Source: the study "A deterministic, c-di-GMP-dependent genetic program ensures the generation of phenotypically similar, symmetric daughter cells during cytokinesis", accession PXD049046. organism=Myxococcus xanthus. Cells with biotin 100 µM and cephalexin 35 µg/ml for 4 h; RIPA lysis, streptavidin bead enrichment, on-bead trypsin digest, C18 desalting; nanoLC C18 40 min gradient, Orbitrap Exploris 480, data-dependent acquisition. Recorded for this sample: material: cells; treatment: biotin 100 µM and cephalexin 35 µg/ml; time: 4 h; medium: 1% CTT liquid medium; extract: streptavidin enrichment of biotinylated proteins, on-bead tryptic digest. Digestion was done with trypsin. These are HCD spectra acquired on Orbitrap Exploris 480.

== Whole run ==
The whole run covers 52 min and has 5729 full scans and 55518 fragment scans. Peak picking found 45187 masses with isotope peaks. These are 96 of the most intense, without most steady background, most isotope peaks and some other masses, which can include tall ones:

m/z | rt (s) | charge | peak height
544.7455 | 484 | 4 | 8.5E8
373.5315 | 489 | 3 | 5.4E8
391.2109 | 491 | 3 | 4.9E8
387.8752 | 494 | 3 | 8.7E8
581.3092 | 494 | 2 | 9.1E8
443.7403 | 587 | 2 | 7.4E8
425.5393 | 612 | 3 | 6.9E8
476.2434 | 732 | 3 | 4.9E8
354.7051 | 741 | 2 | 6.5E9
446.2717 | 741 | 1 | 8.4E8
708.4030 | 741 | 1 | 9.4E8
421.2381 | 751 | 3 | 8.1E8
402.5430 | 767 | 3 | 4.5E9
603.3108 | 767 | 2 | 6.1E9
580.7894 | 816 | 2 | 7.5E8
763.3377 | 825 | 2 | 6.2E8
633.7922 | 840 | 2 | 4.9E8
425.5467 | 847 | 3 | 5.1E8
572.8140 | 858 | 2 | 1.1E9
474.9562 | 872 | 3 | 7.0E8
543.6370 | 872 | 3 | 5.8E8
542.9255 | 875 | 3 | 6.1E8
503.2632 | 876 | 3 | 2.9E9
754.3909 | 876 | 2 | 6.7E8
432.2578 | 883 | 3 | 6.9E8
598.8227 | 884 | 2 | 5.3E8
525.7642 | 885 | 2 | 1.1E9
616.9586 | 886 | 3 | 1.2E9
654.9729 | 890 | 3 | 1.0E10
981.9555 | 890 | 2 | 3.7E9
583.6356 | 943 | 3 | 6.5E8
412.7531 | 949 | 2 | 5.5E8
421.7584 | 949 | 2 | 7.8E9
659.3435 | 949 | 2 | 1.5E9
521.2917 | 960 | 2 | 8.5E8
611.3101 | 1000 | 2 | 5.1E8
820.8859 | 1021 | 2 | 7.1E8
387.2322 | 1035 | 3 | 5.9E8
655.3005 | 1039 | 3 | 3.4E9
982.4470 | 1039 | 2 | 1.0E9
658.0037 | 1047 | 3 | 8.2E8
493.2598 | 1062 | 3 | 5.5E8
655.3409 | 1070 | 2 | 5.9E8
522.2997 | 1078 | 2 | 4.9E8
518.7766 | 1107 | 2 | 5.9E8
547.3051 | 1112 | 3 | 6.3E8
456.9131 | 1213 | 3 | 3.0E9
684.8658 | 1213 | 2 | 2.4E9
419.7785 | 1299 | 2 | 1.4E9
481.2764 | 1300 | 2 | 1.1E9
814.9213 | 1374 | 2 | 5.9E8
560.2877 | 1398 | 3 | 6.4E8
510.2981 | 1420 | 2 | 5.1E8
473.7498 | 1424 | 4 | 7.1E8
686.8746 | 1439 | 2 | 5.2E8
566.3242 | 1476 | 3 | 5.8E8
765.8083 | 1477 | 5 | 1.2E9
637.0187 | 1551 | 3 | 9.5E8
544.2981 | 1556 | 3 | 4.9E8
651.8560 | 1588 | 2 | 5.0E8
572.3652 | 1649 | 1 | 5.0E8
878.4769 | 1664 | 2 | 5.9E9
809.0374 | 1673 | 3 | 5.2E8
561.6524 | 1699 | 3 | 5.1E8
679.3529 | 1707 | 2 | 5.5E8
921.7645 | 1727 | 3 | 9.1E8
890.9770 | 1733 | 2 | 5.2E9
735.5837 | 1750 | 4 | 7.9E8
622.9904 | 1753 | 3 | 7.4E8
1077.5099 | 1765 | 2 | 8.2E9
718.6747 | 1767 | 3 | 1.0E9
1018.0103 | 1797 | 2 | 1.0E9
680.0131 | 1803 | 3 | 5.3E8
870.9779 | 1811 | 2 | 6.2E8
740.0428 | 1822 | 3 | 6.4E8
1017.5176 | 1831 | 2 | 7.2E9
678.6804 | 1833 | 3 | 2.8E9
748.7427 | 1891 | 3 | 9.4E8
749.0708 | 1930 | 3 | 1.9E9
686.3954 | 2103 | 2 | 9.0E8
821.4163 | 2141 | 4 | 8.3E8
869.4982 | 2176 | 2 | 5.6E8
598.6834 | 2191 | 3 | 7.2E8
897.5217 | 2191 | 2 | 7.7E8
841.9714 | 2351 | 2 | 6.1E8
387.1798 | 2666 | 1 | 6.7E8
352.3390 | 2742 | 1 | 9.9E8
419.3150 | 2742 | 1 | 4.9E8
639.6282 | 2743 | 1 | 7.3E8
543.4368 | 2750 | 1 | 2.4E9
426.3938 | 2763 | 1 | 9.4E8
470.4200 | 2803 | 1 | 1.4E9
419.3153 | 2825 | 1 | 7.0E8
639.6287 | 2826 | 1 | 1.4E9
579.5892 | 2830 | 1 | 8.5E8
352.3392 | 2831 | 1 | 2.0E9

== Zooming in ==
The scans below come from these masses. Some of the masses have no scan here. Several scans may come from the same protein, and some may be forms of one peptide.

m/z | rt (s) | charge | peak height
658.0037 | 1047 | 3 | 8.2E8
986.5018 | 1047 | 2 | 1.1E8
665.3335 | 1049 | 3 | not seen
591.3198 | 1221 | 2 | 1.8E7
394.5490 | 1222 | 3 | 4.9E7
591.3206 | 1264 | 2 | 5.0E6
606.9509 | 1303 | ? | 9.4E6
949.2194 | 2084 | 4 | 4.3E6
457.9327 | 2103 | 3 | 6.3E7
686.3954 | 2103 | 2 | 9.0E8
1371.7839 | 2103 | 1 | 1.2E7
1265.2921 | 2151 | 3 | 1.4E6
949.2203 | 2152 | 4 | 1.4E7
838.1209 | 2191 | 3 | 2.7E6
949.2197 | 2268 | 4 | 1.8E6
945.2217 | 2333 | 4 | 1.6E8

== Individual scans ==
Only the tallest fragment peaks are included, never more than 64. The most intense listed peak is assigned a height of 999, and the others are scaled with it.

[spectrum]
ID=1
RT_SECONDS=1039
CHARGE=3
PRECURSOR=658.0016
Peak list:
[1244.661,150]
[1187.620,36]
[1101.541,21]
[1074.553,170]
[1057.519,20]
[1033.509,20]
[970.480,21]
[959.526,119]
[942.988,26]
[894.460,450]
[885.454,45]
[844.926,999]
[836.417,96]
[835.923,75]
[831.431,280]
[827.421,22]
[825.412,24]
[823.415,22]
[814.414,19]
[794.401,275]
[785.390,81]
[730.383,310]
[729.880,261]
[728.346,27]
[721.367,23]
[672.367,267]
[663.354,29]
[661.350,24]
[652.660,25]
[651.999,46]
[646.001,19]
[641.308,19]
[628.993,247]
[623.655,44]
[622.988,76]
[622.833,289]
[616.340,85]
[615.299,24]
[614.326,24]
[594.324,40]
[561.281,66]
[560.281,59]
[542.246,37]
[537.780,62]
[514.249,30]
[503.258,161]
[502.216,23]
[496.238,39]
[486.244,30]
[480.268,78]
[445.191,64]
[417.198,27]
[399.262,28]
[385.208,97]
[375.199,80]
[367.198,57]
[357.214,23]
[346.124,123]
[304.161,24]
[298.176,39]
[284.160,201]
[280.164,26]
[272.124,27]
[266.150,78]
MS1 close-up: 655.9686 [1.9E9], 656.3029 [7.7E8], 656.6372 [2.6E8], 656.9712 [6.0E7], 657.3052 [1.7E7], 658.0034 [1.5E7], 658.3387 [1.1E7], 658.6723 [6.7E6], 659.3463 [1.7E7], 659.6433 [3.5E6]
Peak assignments: 304.161 -> y2 +ER, 375.199 -> y3 +A, 503.258 -> y4 +Q, 616.340 -> y5 +I, 730.383 -> y6 +N, 831.431 -> y7 +T, 959.526 -> y8 +K, 480.268 -> y8 2+, 1074.553 -> y9 +D, 537.780 -> y9 2+, 594.324 -> y10 2+ +L, 1244.661 -> y11 +G, 622.833 -> y11 2+, 672.367 -> y12 2+ +V, 729.880 -> y13 2+ +D, 794.401 -> y14 2+ +E, 844.926 -> y15 2+ +T, 894.460 -> y16 2+ +V, 942.988 -> y17 2+ +P, 628.993 -> y17 3+, 284.160 -> b3 +SPV, 385.208 -> b4 +T, 514.249 -> b5 +E, 728.346 -> b7 +DV, 1057.519 -> y9-NH3, 721.367 -> y13-NH3 2+, 785.390 -> y14-H2O 2+, 835.923 -> y15-H2O 2+, 836.417 -> y15-NH3 2+, 885.454 -> y16-H2O 2+, 266.150 -> b3-H2O, 367.198 -> b4-H2O, 496.238 -> b5-H2O, 357.214 -> a4, 651.999 -> prec-H2O 3+, 272.124 -> int(DVG), 280.164 -> int(PVT-H2O), 298.176 -> int(PVT), 346.124 -> int(TED), 445.191 -> int(VTED), 542.246 -> int(PVTED)
Peptide call: SPVTEDVGLDKTNIQAER, secure

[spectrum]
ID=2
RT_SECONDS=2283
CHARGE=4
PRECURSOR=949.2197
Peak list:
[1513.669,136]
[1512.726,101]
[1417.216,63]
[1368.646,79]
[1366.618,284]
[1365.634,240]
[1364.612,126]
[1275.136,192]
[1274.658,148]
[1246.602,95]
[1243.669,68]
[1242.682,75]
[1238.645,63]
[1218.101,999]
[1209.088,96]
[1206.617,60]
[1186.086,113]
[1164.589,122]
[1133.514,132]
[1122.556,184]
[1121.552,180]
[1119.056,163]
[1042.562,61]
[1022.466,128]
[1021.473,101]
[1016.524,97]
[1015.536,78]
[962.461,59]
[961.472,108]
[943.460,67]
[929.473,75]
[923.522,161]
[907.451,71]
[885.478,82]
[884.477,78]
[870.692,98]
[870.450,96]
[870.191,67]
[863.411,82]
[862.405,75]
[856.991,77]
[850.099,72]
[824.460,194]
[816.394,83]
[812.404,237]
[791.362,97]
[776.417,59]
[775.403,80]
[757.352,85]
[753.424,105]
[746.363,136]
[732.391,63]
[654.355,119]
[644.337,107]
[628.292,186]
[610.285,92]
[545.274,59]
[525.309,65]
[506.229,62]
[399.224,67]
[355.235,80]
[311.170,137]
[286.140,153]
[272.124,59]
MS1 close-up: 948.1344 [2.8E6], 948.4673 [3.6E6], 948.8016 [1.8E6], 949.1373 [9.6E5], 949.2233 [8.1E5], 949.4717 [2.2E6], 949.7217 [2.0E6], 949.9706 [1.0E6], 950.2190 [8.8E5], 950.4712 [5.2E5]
Peak assignments: 525.309 -> y5, 654.355 -> y6 +E, 753.424 -> y7 +V, 824.460 -> y8 +A, 923.522 -> y9 +V, 1119.056 -> y21 2+, 746.363 -> y21 3+, 1218.101 -> y23 2+ +PT, 812.404 -> y23 3+, 1274.658 -> y24 2+ +I, 850.099 -> y24 3+, 1417.216 -> y27 2+ +GDI, 628.292 -> b6, 791.362 -> b7 +Y, 862.405 -> b8 +A, 961.472 -> b9 +V, 1133.514 -> b11 +GD, 1246.602 -> b12 +I, 1209.088 -> y23-H2O 2+, 610.285 -> b6-H2O, 943.460 -> b9-H2O, 1512.726 -> b29-NH3 2+, 272.124 -> int(VGD), 286.140 -> int(GDI), 399.224 -> int(GDII), 545.274 -> int(PNVYA), 863.411 -> b8 isotope
Peptide call: TSEPNVYAVGDIIPTPMLAHM(+15.99)ASAEC(+57.02)VVAVEHIAGK, uncertain / TSEPNVYAVGDIIPTPM(+15.99)LAHMASAEC(+57.02)VVAVEHIAGK, outside chance
The doubt is over which residue is modified.

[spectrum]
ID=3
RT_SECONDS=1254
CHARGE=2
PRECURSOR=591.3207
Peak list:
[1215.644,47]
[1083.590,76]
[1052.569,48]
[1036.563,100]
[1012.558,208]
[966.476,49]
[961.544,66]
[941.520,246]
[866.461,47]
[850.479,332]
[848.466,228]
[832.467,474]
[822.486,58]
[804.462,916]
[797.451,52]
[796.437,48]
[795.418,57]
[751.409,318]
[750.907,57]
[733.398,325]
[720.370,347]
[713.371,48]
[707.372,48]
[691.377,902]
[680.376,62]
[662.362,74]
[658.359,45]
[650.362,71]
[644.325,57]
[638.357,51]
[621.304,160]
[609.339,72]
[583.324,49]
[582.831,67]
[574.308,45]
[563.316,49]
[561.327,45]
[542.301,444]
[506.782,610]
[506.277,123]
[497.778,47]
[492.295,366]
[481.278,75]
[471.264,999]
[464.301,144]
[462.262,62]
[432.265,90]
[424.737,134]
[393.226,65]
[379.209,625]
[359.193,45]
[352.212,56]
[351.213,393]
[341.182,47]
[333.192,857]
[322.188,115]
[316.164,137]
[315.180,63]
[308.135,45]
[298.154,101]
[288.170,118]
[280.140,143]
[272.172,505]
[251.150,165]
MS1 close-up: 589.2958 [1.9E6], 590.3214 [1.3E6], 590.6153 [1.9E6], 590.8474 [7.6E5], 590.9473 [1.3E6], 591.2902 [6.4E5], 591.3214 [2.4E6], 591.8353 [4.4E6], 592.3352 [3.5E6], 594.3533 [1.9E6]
Peak assignments: 506.277 -> y4, 621.304 -> y5 +D, 720.370 -> y6 +V, 848.466 -> y7 +K, 424.737 -> y7 2+, 961.544 -> y8 +I, 481.278 -> y8 2+, 316.164 -> b3-H2O, 272.172 -> b5-H2O 2+, 658.359 -> b6-H2O
Peptide call: GYIKVDSMLR, secure

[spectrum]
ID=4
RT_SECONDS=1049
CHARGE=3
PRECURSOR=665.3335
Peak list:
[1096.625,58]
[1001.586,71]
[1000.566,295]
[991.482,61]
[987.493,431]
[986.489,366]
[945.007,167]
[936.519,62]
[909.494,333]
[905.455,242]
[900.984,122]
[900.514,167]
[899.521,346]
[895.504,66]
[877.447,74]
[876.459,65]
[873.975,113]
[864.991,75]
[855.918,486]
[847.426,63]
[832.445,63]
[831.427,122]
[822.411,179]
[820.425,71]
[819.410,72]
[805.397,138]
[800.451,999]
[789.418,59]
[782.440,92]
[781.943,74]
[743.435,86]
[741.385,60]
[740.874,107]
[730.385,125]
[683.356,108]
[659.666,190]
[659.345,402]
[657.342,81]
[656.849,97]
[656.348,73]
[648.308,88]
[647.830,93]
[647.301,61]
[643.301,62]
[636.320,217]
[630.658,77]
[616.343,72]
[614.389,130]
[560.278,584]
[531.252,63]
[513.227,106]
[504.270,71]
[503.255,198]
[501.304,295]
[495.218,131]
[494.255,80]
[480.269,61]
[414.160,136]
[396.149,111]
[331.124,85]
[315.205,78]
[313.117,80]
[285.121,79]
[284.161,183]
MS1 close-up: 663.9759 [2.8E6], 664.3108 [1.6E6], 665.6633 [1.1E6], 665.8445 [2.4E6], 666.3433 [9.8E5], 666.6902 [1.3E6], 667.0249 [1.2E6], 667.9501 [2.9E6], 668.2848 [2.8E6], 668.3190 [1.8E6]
Compared with scan 1, this peptide measures about 22.00 Da heavier. Shared peaks include that scan's b3, y4, y5, y6, y7 and y8 2+. Moved by the same mass, divided by the ion's charge: scan 1's y12 2+ to 683.356, y13 2+ to 740.874, y14 2+ to 805.397, y15 2+ to 855.918, y16 2+ to 905.455.
Peak assignments: 503.255 -> y4, 616.343 -> y5 +I, 730.385 -> y6 +N, 831.427 -> y7 +T, 480.269 -> y8 2+ +K, 683.356 -> y12 2+, 740.874 -> y13 2+ +D, 805.397 -> y14 2+ +E, 855.918 -> y15 2+ +T, 905.455 -> y16 2+ +V, 636.320 -> y17 3+ +P, 284.161 -> b3 +SPV, 659.666 -> prec-NH3 3+
Peptide call: SPVTEDVGLDKTNIQAER, carrying a sodium ion in place of a proton (+21.982 Da) at an undetermined site, probable

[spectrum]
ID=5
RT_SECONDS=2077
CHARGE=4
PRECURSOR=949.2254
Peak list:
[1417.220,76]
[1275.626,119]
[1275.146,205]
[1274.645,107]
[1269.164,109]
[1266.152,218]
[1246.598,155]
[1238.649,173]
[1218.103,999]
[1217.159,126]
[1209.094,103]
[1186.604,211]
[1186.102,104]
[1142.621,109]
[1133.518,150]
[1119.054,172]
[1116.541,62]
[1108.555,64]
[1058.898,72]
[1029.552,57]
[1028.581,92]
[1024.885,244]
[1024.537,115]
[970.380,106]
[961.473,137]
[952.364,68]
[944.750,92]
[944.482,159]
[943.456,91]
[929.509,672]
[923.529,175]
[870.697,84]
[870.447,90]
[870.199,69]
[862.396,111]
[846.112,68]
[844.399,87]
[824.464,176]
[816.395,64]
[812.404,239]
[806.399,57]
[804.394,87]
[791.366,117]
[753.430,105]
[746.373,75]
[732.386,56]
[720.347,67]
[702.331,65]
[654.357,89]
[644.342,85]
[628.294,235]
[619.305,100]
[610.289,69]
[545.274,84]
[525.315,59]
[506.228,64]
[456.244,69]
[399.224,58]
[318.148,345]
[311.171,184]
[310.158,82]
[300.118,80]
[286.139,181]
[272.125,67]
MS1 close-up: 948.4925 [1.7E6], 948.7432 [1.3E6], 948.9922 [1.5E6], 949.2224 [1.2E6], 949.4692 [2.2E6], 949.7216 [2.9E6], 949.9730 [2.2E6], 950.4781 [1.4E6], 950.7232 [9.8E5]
Peak assignments: 525.315 -> y5, 654.357 -> y6 +E, 753.430 -> y7 +V, 824.464 -> y8 +A, 923.529 -> y9 +V, 844.399 -> y16 2+, 1119.054 -> y21 2+, 746.373 -> y21 3+, 1218.103 -> y23 2+ +PT, 812.404 -> y23 3+, 1274.645 -> y24 2+ +I, 1417.220 -> y27 2+ +GDI, 628.294 -> b6, 791.366 -> b7 +Y, 862.396 -> b8 +A, 961.473 -> b9 +V, 1133.518 -> b11 +GD, 1246.598 -> b12 +I, 1186.102 -> y23-CH4SO 2+, 1209.094 -> y23-H2O 2+, 300.118 -> b3-H2O, 610.289 -> b6-H2O, 943.456 -> b9-H2O, 272.125 -> int(VGD), 286.139 -> int(GDI), 311.171 -> int(PNV), 399.224 -> int(GDII), 545.274 -> int(PNVYA), 644.342 -> int(PNVYAV), 1186.604 -> y23-CH4SO 2+ isotope, 1275.146 -> y24 2+ isotope
Peptide call: TSEPNVYAVGDIIPTPMLAHM(+15.99)ASAEC(+57.02)VVAVEHIAGK, uncertain / TSEPNVYAVGDIIPTPM(+15.99)LAHMASAEC(+57.02)VVAVEHIAGK, outside chance
The doubt is over which residue is modified.

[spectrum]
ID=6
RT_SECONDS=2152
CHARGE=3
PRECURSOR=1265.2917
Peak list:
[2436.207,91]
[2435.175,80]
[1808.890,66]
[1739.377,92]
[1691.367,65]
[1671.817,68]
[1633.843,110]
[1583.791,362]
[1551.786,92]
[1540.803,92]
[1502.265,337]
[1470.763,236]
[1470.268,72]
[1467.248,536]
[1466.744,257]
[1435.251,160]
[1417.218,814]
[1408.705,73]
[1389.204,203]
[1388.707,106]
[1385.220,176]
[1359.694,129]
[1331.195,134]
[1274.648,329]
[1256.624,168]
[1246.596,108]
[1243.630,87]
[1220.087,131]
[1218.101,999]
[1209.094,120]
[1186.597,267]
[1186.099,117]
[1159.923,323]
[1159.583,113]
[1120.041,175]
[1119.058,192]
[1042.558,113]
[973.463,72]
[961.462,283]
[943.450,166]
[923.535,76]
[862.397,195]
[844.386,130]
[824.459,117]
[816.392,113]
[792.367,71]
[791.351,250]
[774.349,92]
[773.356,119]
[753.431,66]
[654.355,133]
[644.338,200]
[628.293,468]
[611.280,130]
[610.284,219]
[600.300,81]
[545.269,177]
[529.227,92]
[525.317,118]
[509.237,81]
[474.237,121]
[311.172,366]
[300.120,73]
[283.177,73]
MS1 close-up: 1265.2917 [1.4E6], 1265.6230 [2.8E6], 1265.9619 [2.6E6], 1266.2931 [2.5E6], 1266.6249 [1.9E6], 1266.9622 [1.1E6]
Peak assignments: 525.317 -> y5, 654.355 -> y6 +E, 753.431 -> y7 +V, 824.459 -> y8 +A, 923.535 -> y9 +V, 1540.803 -> y15, 1671.817 -> y16 +M, 1808.890 -> y17 +H, 1119.058 -> y21 2+, 2435.175 -> y23 +PT, 1218.101 -> y23 2+, 1274.648 -> y24 2+ +I, 1331.195 -> y25 2+ +I, 1388.707 -> y26 2+ +D, 1417.218 -> y27 2+ +G, 1466.744 -> y28 2+ +V, 1502.265 -> y29 2+ +A, 1583.791 -> y30 2+ +Y, 1159.583 -> y33 3+ +PNV, 529.227 -> b5, 628.293 -> b6 +V, 791.351 -> b7 +Y, 862.397 -> b8 +A, 961.462 -> b9 +V, 1246.596 -> b12 +GDI, 1359.694 -> b13 +I, 1186.099 -> y23-CH4SO 2+, 1209.094 -> y23-H2O 2+, 1385.220 -> y27-CH4SO 2+, 1408.705 -> y27-NH3 2+, 1470.268 -> y29-CH4SO 2+, 300.120 -> b3-H2O, 610.284 -> b6-H2O, 773.356 -> b7-H2O, 844.386 -> b8-H2O, 943.450 -> b9-H2O, 600.300 -> a6, 311.172 -> int(PNV), 474.237 -> int(PNVY), 644.338 -> int(PNVYAV), 1159.923 -> y33 3+ isotope, 1186.597 -> y23-CH4SO 2+ isotope, 1389.204 -> y26 2+ isotope, 1467.248 -> y28 2+ isotope, 1470.763 -> y29-CH4SO 2+ isotope
Peptide call: TSEPNVYAVGDIIPTPM(+15.99)LAHMASAEC(+57.02)VVAVEHIAGK, secure

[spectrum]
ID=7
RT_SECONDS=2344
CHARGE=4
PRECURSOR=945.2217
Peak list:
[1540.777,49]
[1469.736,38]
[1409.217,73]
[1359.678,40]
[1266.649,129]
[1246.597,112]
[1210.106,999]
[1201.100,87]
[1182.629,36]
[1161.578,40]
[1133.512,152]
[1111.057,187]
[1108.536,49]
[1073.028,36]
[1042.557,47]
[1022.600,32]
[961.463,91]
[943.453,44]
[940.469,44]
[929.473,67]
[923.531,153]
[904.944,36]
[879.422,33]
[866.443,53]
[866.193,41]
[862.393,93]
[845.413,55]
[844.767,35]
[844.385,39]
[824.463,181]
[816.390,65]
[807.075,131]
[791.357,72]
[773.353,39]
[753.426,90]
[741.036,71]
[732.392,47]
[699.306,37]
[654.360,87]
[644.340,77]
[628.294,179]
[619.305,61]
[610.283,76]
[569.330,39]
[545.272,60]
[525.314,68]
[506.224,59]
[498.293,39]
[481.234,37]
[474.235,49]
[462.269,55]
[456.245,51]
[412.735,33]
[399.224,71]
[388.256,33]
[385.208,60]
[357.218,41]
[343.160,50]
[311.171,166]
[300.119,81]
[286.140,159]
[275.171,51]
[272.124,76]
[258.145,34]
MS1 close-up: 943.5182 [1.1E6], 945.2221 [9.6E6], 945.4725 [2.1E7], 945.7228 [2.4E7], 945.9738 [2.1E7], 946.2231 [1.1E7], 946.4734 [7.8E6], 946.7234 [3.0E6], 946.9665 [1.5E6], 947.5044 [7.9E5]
Against scan 6, this peptide measures about 16.00 Da lighter. Recurring here: that scan's b12, b13, y5, y6, y7, y8, y9 and y15. Moved by the same mass, divided by the ion's charge: scan 6's y21 2+ to 1111.057, y23 2+ to 1210.106, y24 2+ to 1266.649, y27 2+ to 1409.217.
Peak assignments: 275.171 -> y3 +AGK, 388.256 -> y4 +I, 525.314 -> y5 +H, 654.360 -> y6 +E, 753.426 -> y7 +V, 824.463 -> y8 +A, 412.735 -> y8 2+, 923.531 -> y9 +V, 462.269 -> y9 2+, 1022.600 -> y10 +V, 1182.629 -> y11 +C(+57.02), 1469.736 -> y14 +SAE, 1540.777 -> y15 +A, 904.944 -> y17 2+ +HM, 940.469 -> y18 2+ +A, 1111.057 -> y21 2+ +PML, 741.036 -> y21 3+, 1161.578 -> y22 2+ +T, 1210.106 -> y23 2+ +P, 807.075 -> y23 3+, 1266.649 -> y24 2+ +I, 844.767 -> y24 3+, 1409.217 -> y27 2+ +GDI, 628.294 -> b6, 791.357 -> b7 +Y, 862.393 -> b8 +A, 961.463 -> b9 +V, 1133.512 -> b11 +GD, 1246.597 -> b12 +I, 1359.678 -> b13 +I, 258.145 -> y3-NH3, 1201.100 -> y23-H2O 2+, 300.119 -> b3-H2O, 610.283 -> b6-H2O, 773.353 -> b7-H2O, 844.385 -> b8-H2O, 943.453 -> b9-H2O, 272.124 -> int(VGD), 286.140 -> int(GDI), 311.171 -> int(PNV), 343.160 -> int(AVGD), 385.208 -> int(VGDI), 399.224 -> int(GDII), 474.235 -> int(PNVY), 545.272 -> int(PNVYA), 644.340 -> int(PNVYAV)
Peptide call: TSEPNVYAVGDIIPTPMLAHMASAEC(+57.02)VVAVEHIAGK, secure

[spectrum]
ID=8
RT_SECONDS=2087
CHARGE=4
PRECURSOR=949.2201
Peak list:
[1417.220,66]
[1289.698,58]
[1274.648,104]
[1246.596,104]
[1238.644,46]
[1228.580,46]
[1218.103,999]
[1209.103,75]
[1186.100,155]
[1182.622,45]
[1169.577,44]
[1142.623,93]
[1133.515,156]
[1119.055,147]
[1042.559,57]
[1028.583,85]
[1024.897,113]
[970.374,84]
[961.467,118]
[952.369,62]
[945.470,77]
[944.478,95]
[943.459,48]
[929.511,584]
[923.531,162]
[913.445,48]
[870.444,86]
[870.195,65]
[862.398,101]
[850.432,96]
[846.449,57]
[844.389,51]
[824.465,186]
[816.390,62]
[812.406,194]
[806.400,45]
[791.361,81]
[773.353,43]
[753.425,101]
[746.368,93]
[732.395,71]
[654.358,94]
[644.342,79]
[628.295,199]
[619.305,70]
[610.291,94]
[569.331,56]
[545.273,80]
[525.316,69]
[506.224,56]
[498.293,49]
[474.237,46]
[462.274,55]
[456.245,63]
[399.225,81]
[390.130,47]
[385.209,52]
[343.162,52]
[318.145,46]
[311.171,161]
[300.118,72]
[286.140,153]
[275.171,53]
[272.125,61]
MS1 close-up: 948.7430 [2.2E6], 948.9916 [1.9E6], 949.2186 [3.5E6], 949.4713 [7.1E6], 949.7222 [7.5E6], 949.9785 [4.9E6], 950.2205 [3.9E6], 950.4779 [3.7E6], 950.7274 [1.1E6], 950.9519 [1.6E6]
The same neutral mass as scan 6, in a different charge state. A modification may sit on another residue here, which would move the fragments between the two sites. The peaks in common include that scan's y6, y7, y8, y9, y21 2+, y23 2+, y24 2+ and y27 2+.
Peak assignments: 275.171 -> y3 +AGK, 525.316 -> y5 +HI, 654.358 -> y6 +E, 753.425 -> y7 +V, 824.465 -> y8 +A, 923.531 -> y9 +V, 462.274 -> y9 2+, 1182.622 -> y11 +C(+57.02)V, 1119.055 -> y21 2+, 746.368 -> y21 3+, 1169.577 -> y22 2+ +T, 1218.103 -> y23 2+ +P, 812.406 -> y23 3+, 1274.648 -> y24 2+ +I, 1417.220 -> y27 2+ +GDI, 628.295 -> b6, 791.361 -> b7 +Y, 862.398 -> b8 +A, 961.467 -> b9 +V, 1133.515 -> b11 +GD, 1246.596 -> b12 +I, 1186.100 -> y23-CH4SO 2+, 1209.103 -> y23-H2O 2+, 300.118 -> b3-H2O, 610.291 -> b6-H2O, 773.353 -> b7-H2O, 844.389 -> b8-H2O, 943.459 -> b9-H2O, 1228.580 -> b12-H2O, 272.125 -> int(VGD), 286.140 -> int(GDI), 311.171 -> int(PNV), 343.162 -> int(AVGD), 385.209 -> int(VGDI), 399.225 -> int(GDII), 474.237 -> int(PNVY), 545.273 -> int(PNVYA), 644.342 -> int(PNVYAV)
Peptide call: TSEPNVYAVGDIIPTPMLAHM(+15.99)ASAEC(+57.02)VVAVEHIAGK, uncertain / TSEPNVYAVGDIIPTPM(+15.99)LAHMASAEC(+57.02)VVAVEHIAGK, outside chance
The doubt is over which residue is modified.

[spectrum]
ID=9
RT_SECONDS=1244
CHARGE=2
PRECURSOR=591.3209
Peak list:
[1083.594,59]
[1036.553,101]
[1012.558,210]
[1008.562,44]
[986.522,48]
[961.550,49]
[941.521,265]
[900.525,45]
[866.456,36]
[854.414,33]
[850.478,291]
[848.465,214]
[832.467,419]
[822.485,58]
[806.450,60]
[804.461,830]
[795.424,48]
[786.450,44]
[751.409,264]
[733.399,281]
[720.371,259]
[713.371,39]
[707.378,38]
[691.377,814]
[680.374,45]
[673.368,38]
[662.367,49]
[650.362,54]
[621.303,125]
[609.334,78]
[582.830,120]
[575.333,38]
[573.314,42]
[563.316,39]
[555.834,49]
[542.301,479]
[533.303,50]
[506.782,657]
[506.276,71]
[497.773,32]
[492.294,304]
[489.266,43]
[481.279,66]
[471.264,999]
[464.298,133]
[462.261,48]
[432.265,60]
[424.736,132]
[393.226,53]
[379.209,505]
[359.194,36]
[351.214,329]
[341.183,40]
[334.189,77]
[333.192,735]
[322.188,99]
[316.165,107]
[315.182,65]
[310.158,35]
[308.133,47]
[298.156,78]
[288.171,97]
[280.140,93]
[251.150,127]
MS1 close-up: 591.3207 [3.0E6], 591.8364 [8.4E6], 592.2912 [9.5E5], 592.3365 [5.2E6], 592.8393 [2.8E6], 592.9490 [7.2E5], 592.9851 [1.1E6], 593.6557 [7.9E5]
Same precursor as scan 3 and at about the same time. The peaks in common include scan 3's y4, y5, y6, y7, y7 2+, y8 and y8 2+.
Peak assignments: 506.276 -> y4, 621.303 -> y5 +D, 720.371 -> y6 +V, 848.465 -> y7 +K, 424.736 -> y7 2+, 961.550 -> y8 +I, 481.279 -> y8 2+, 316.165 -> b3-H2O
Peptide call: GYIKVDSMLR, probable

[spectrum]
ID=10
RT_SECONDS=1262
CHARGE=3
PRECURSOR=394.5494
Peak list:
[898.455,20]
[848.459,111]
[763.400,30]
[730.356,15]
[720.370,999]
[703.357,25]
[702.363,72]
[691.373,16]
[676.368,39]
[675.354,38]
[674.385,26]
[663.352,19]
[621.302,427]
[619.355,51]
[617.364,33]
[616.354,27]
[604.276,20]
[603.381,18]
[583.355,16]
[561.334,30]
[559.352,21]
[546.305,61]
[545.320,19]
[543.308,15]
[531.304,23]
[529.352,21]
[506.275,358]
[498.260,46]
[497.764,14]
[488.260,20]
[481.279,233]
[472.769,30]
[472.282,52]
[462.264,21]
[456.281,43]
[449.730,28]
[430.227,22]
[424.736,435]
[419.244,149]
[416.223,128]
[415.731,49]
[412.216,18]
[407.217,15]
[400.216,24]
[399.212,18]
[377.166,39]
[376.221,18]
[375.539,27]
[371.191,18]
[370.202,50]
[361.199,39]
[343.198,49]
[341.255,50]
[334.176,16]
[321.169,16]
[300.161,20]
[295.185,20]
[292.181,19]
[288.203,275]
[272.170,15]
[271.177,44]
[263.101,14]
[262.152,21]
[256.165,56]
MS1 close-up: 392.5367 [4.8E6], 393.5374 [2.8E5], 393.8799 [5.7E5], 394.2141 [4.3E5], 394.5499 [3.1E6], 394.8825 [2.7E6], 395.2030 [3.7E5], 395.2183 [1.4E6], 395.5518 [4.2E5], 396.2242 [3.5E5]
Same neutral mass as scan 3, at another charge and at about the same time. Shared peaks include scan 3's y4, y5, y6, y7, y7 2+ and y8 2+.
Peak assignments: 288.203 -> y2 +LR, 419.244 -> y3 +M, 506.275 -> y4 +S, 621.302 -> y5 +D, 720.370 -> y6 +V, 848.459 -> y7 +K, 424.736 -> y7 2+, 481.279 -> y8 2+ +I, 375.539 -> y9 3+ +Y, 334.176 -> b3 +GYI, 561.334 -> b5 +KV, 676.368 -> b6 +D, 763.400 -> b7 +S, 271.177 -> y2-NH3, 488.260 -> y4-H2O, 604.276 -> y5-NH3, 702.363 -> y6-H2O, 415.731 -> y7-H2O 2+, 416.223 -> y7-NH3 2+, 472.769 -> y8-NH3 2+, 272.170 -> b5-H2O 2+, 341.255 -> int(IKV), 343.198 -> int(KVD), 430.227 -> int(KVDS), 456.281 -> int(IKVD)
Peptide call: GYIKVDSMLR, secure

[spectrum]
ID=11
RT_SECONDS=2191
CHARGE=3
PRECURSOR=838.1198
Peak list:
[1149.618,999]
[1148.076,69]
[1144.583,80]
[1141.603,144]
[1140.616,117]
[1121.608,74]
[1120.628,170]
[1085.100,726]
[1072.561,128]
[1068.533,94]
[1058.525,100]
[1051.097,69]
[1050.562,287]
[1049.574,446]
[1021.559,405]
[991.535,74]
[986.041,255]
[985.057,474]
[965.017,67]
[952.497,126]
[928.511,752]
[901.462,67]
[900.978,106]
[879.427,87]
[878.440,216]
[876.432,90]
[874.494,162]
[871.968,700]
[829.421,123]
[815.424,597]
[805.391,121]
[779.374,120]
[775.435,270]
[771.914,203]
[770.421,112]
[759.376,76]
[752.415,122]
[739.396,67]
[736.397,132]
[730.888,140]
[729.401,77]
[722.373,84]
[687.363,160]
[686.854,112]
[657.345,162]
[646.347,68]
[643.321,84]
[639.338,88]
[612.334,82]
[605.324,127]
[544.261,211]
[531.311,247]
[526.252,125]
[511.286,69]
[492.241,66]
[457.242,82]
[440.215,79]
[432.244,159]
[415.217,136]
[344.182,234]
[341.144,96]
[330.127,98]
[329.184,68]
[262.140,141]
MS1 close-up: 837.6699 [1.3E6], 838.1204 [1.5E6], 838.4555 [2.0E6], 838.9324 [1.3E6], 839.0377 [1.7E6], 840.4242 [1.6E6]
Peak assignments: 262.140 -> y2 +DK, 432.244 -> y4 +GL, 531.311 -> y5 +V, 646.347 -> y6 +D, 876.432 -> y8 +TE, 1072.561 -> y10 +PV, 686.854 -> y13 2+ +GRS, 736.397 -> y14 2+ +V, 771.914 -> y15 2+ +A, 815.424 -> y16 2+ +S, 871.968 -> y17 2+ +L, 928.511 -> y18 2+ +L, 985.057 -> y19 2+ +I, 1049.574 -> y20 2+ +E, 1085.100 -> y21 2+ +A, 1149.618 -> y22 2+ +E, 344.182 -> b3 +TLE, 415.217 -> b4 +A, 544.261 -> b5 +E, 657.345 -> b6 +I, 770.421 -> b7 +L, 991.535 -> b19 2+, 1140.616 -> y22-H2O 2+, 526.252 -> b5-H2O, 639.338 -> b6-H2O, 752.415 -> b7-H2O, 330.127 -> int(EAE)
Peptide call: TLEAEILLSAVGRSPVTEDVGLDK, secure

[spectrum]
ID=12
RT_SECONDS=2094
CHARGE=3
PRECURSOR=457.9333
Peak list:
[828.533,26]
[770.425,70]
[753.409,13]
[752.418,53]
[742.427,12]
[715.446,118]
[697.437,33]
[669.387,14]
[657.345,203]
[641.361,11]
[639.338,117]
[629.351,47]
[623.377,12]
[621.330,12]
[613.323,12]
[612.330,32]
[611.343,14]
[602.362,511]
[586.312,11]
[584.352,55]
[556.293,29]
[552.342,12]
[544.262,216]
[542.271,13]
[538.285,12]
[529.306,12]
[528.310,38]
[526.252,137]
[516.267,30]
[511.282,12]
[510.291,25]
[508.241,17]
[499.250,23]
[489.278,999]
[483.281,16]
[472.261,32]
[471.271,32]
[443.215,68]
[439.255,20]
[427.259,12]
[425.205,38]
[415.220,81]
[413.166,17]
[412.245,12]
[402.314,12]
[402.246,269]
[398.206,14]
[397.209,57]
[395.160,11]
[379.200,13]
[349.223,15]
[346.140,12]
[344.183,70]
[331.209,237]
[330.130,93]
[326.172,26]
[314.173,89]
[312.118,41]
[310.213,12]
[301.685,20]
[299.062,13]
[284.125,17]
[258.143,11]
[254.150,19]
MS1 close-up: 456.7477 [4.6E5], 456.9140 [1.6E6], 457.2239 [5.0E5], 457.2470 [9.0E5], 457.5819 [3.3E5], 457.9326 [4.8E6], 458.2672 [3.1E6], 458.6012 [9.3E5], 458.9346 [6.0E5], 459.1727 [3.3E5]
Compared with scan 11, this peptide measures about 1140.56 Da lighter. Shared peaks include scan 11's b3, b4, b5, b6 and b7. Moved by the same mass, divided by the ion's charge: scan 11's y17 2+ to 301.685 (y6 2+ here).
Peak assignments: 331.209 -> y3 +VGR, 402.246 -> y4 +A, 489.278 -> y5 +S, 602.362 -> y6 +L, 301.685 -> y6 2+, 715.446 -> y7 +L, 828.533 -> y8 +I, 344.183 -> b3 +TLE, 415.220 -> b4 +A, 544.262 -> b5 +E, 657.345 -> b6 +I, 770.425 -> b7 +L, 471.271 -> y5-H2O, 584.352 -> y6-H2O, 697.437 -> y7-H2O, 349.223 -> y7-H2O 2+, 326.172 -> b3-H2O, 397.209 -> b4-H2O, 526.252 -> b5-H2O, 639.338 -> b6-H2O, 752.418 -> b7-H2O, 516.267 -> a5, 629.351 -> a6, 258.143 -> int(SAV), 312.118 -> int(EAE-H2O), 314.173 -> int(LEA), 330.130 -> int(EAE), 427.259 -> int(AEIL), 443.215 -> int(LEAE)
Peptide call: TLEAEILLSAVGR, secure

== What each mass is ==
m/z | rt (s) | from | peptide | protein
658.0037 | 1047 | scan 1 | SPVTEDVGLDKTNIQAER | lpdA
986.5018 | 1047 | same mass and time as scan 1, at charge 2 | SPVTEDVGLDKTNIQAER | lpdA
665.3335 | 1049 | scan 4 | SPVTEDVGLDKTNIQAER + a sodium ion in place of a proton (+21.982 Da) (site open) | lpdA
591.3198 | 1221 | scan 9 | GYIKVDSMLR | lpdA
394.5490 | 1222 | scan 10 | GYIKVDSMLR | lpdA
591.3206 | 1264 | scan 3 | GYIKVDSMLR | lpdA
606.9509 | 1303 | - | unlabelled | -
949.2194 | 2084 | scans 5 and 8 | TSEPNVYAVGDIIPTPMLAHM(+15.99)ASAEC(+57.02)VVAVEHIAGK (site uncertain) | lpdA
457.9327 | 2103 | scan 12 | TLEAEILLSAVGR | lpdA
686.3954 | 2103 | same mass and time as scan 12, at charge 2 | TLEAEILLSAVGR | lpdA
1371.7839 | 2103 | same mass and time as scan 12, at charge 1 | TLEAEILLSAVGR | lpdA
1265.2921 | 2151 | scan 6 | TSEPNVYAVGDIIPTPM(+15.99)LAHMASAEC(+57.02)VVAVEHIAGK | lpdA
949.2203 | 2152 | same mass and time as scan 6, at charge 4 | TSEPNVYAVGDIIPTPM(+15.99)LAHMASAEC(+57.02)VVAVEHIAGK | lpdA
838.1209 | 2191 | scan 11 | TLEAEILLSAVGRSPVTEDVGLDK | lpdA
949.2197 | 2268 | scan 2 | TSEPNVYAVGDIIPTPMLAHM(+15.99)ASAEC(+57.02)VVAVEHIAGK (site uncertain) | lpdA
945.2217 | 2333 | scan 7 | TSEPNVYAVGDIIPTPMLAHMASAEC(+57.02)VVAVEHIAGK | lpdA

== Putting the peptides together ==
- Scans 1, 2, 3, 4, 5, 6, 7, 8, 9, 10, 11 and 12: 5 peptides of Dihydrolipoyl dehydrogenase (lpdA, Q1D4M9). These scans cover residues 260-336 of its 465 residues.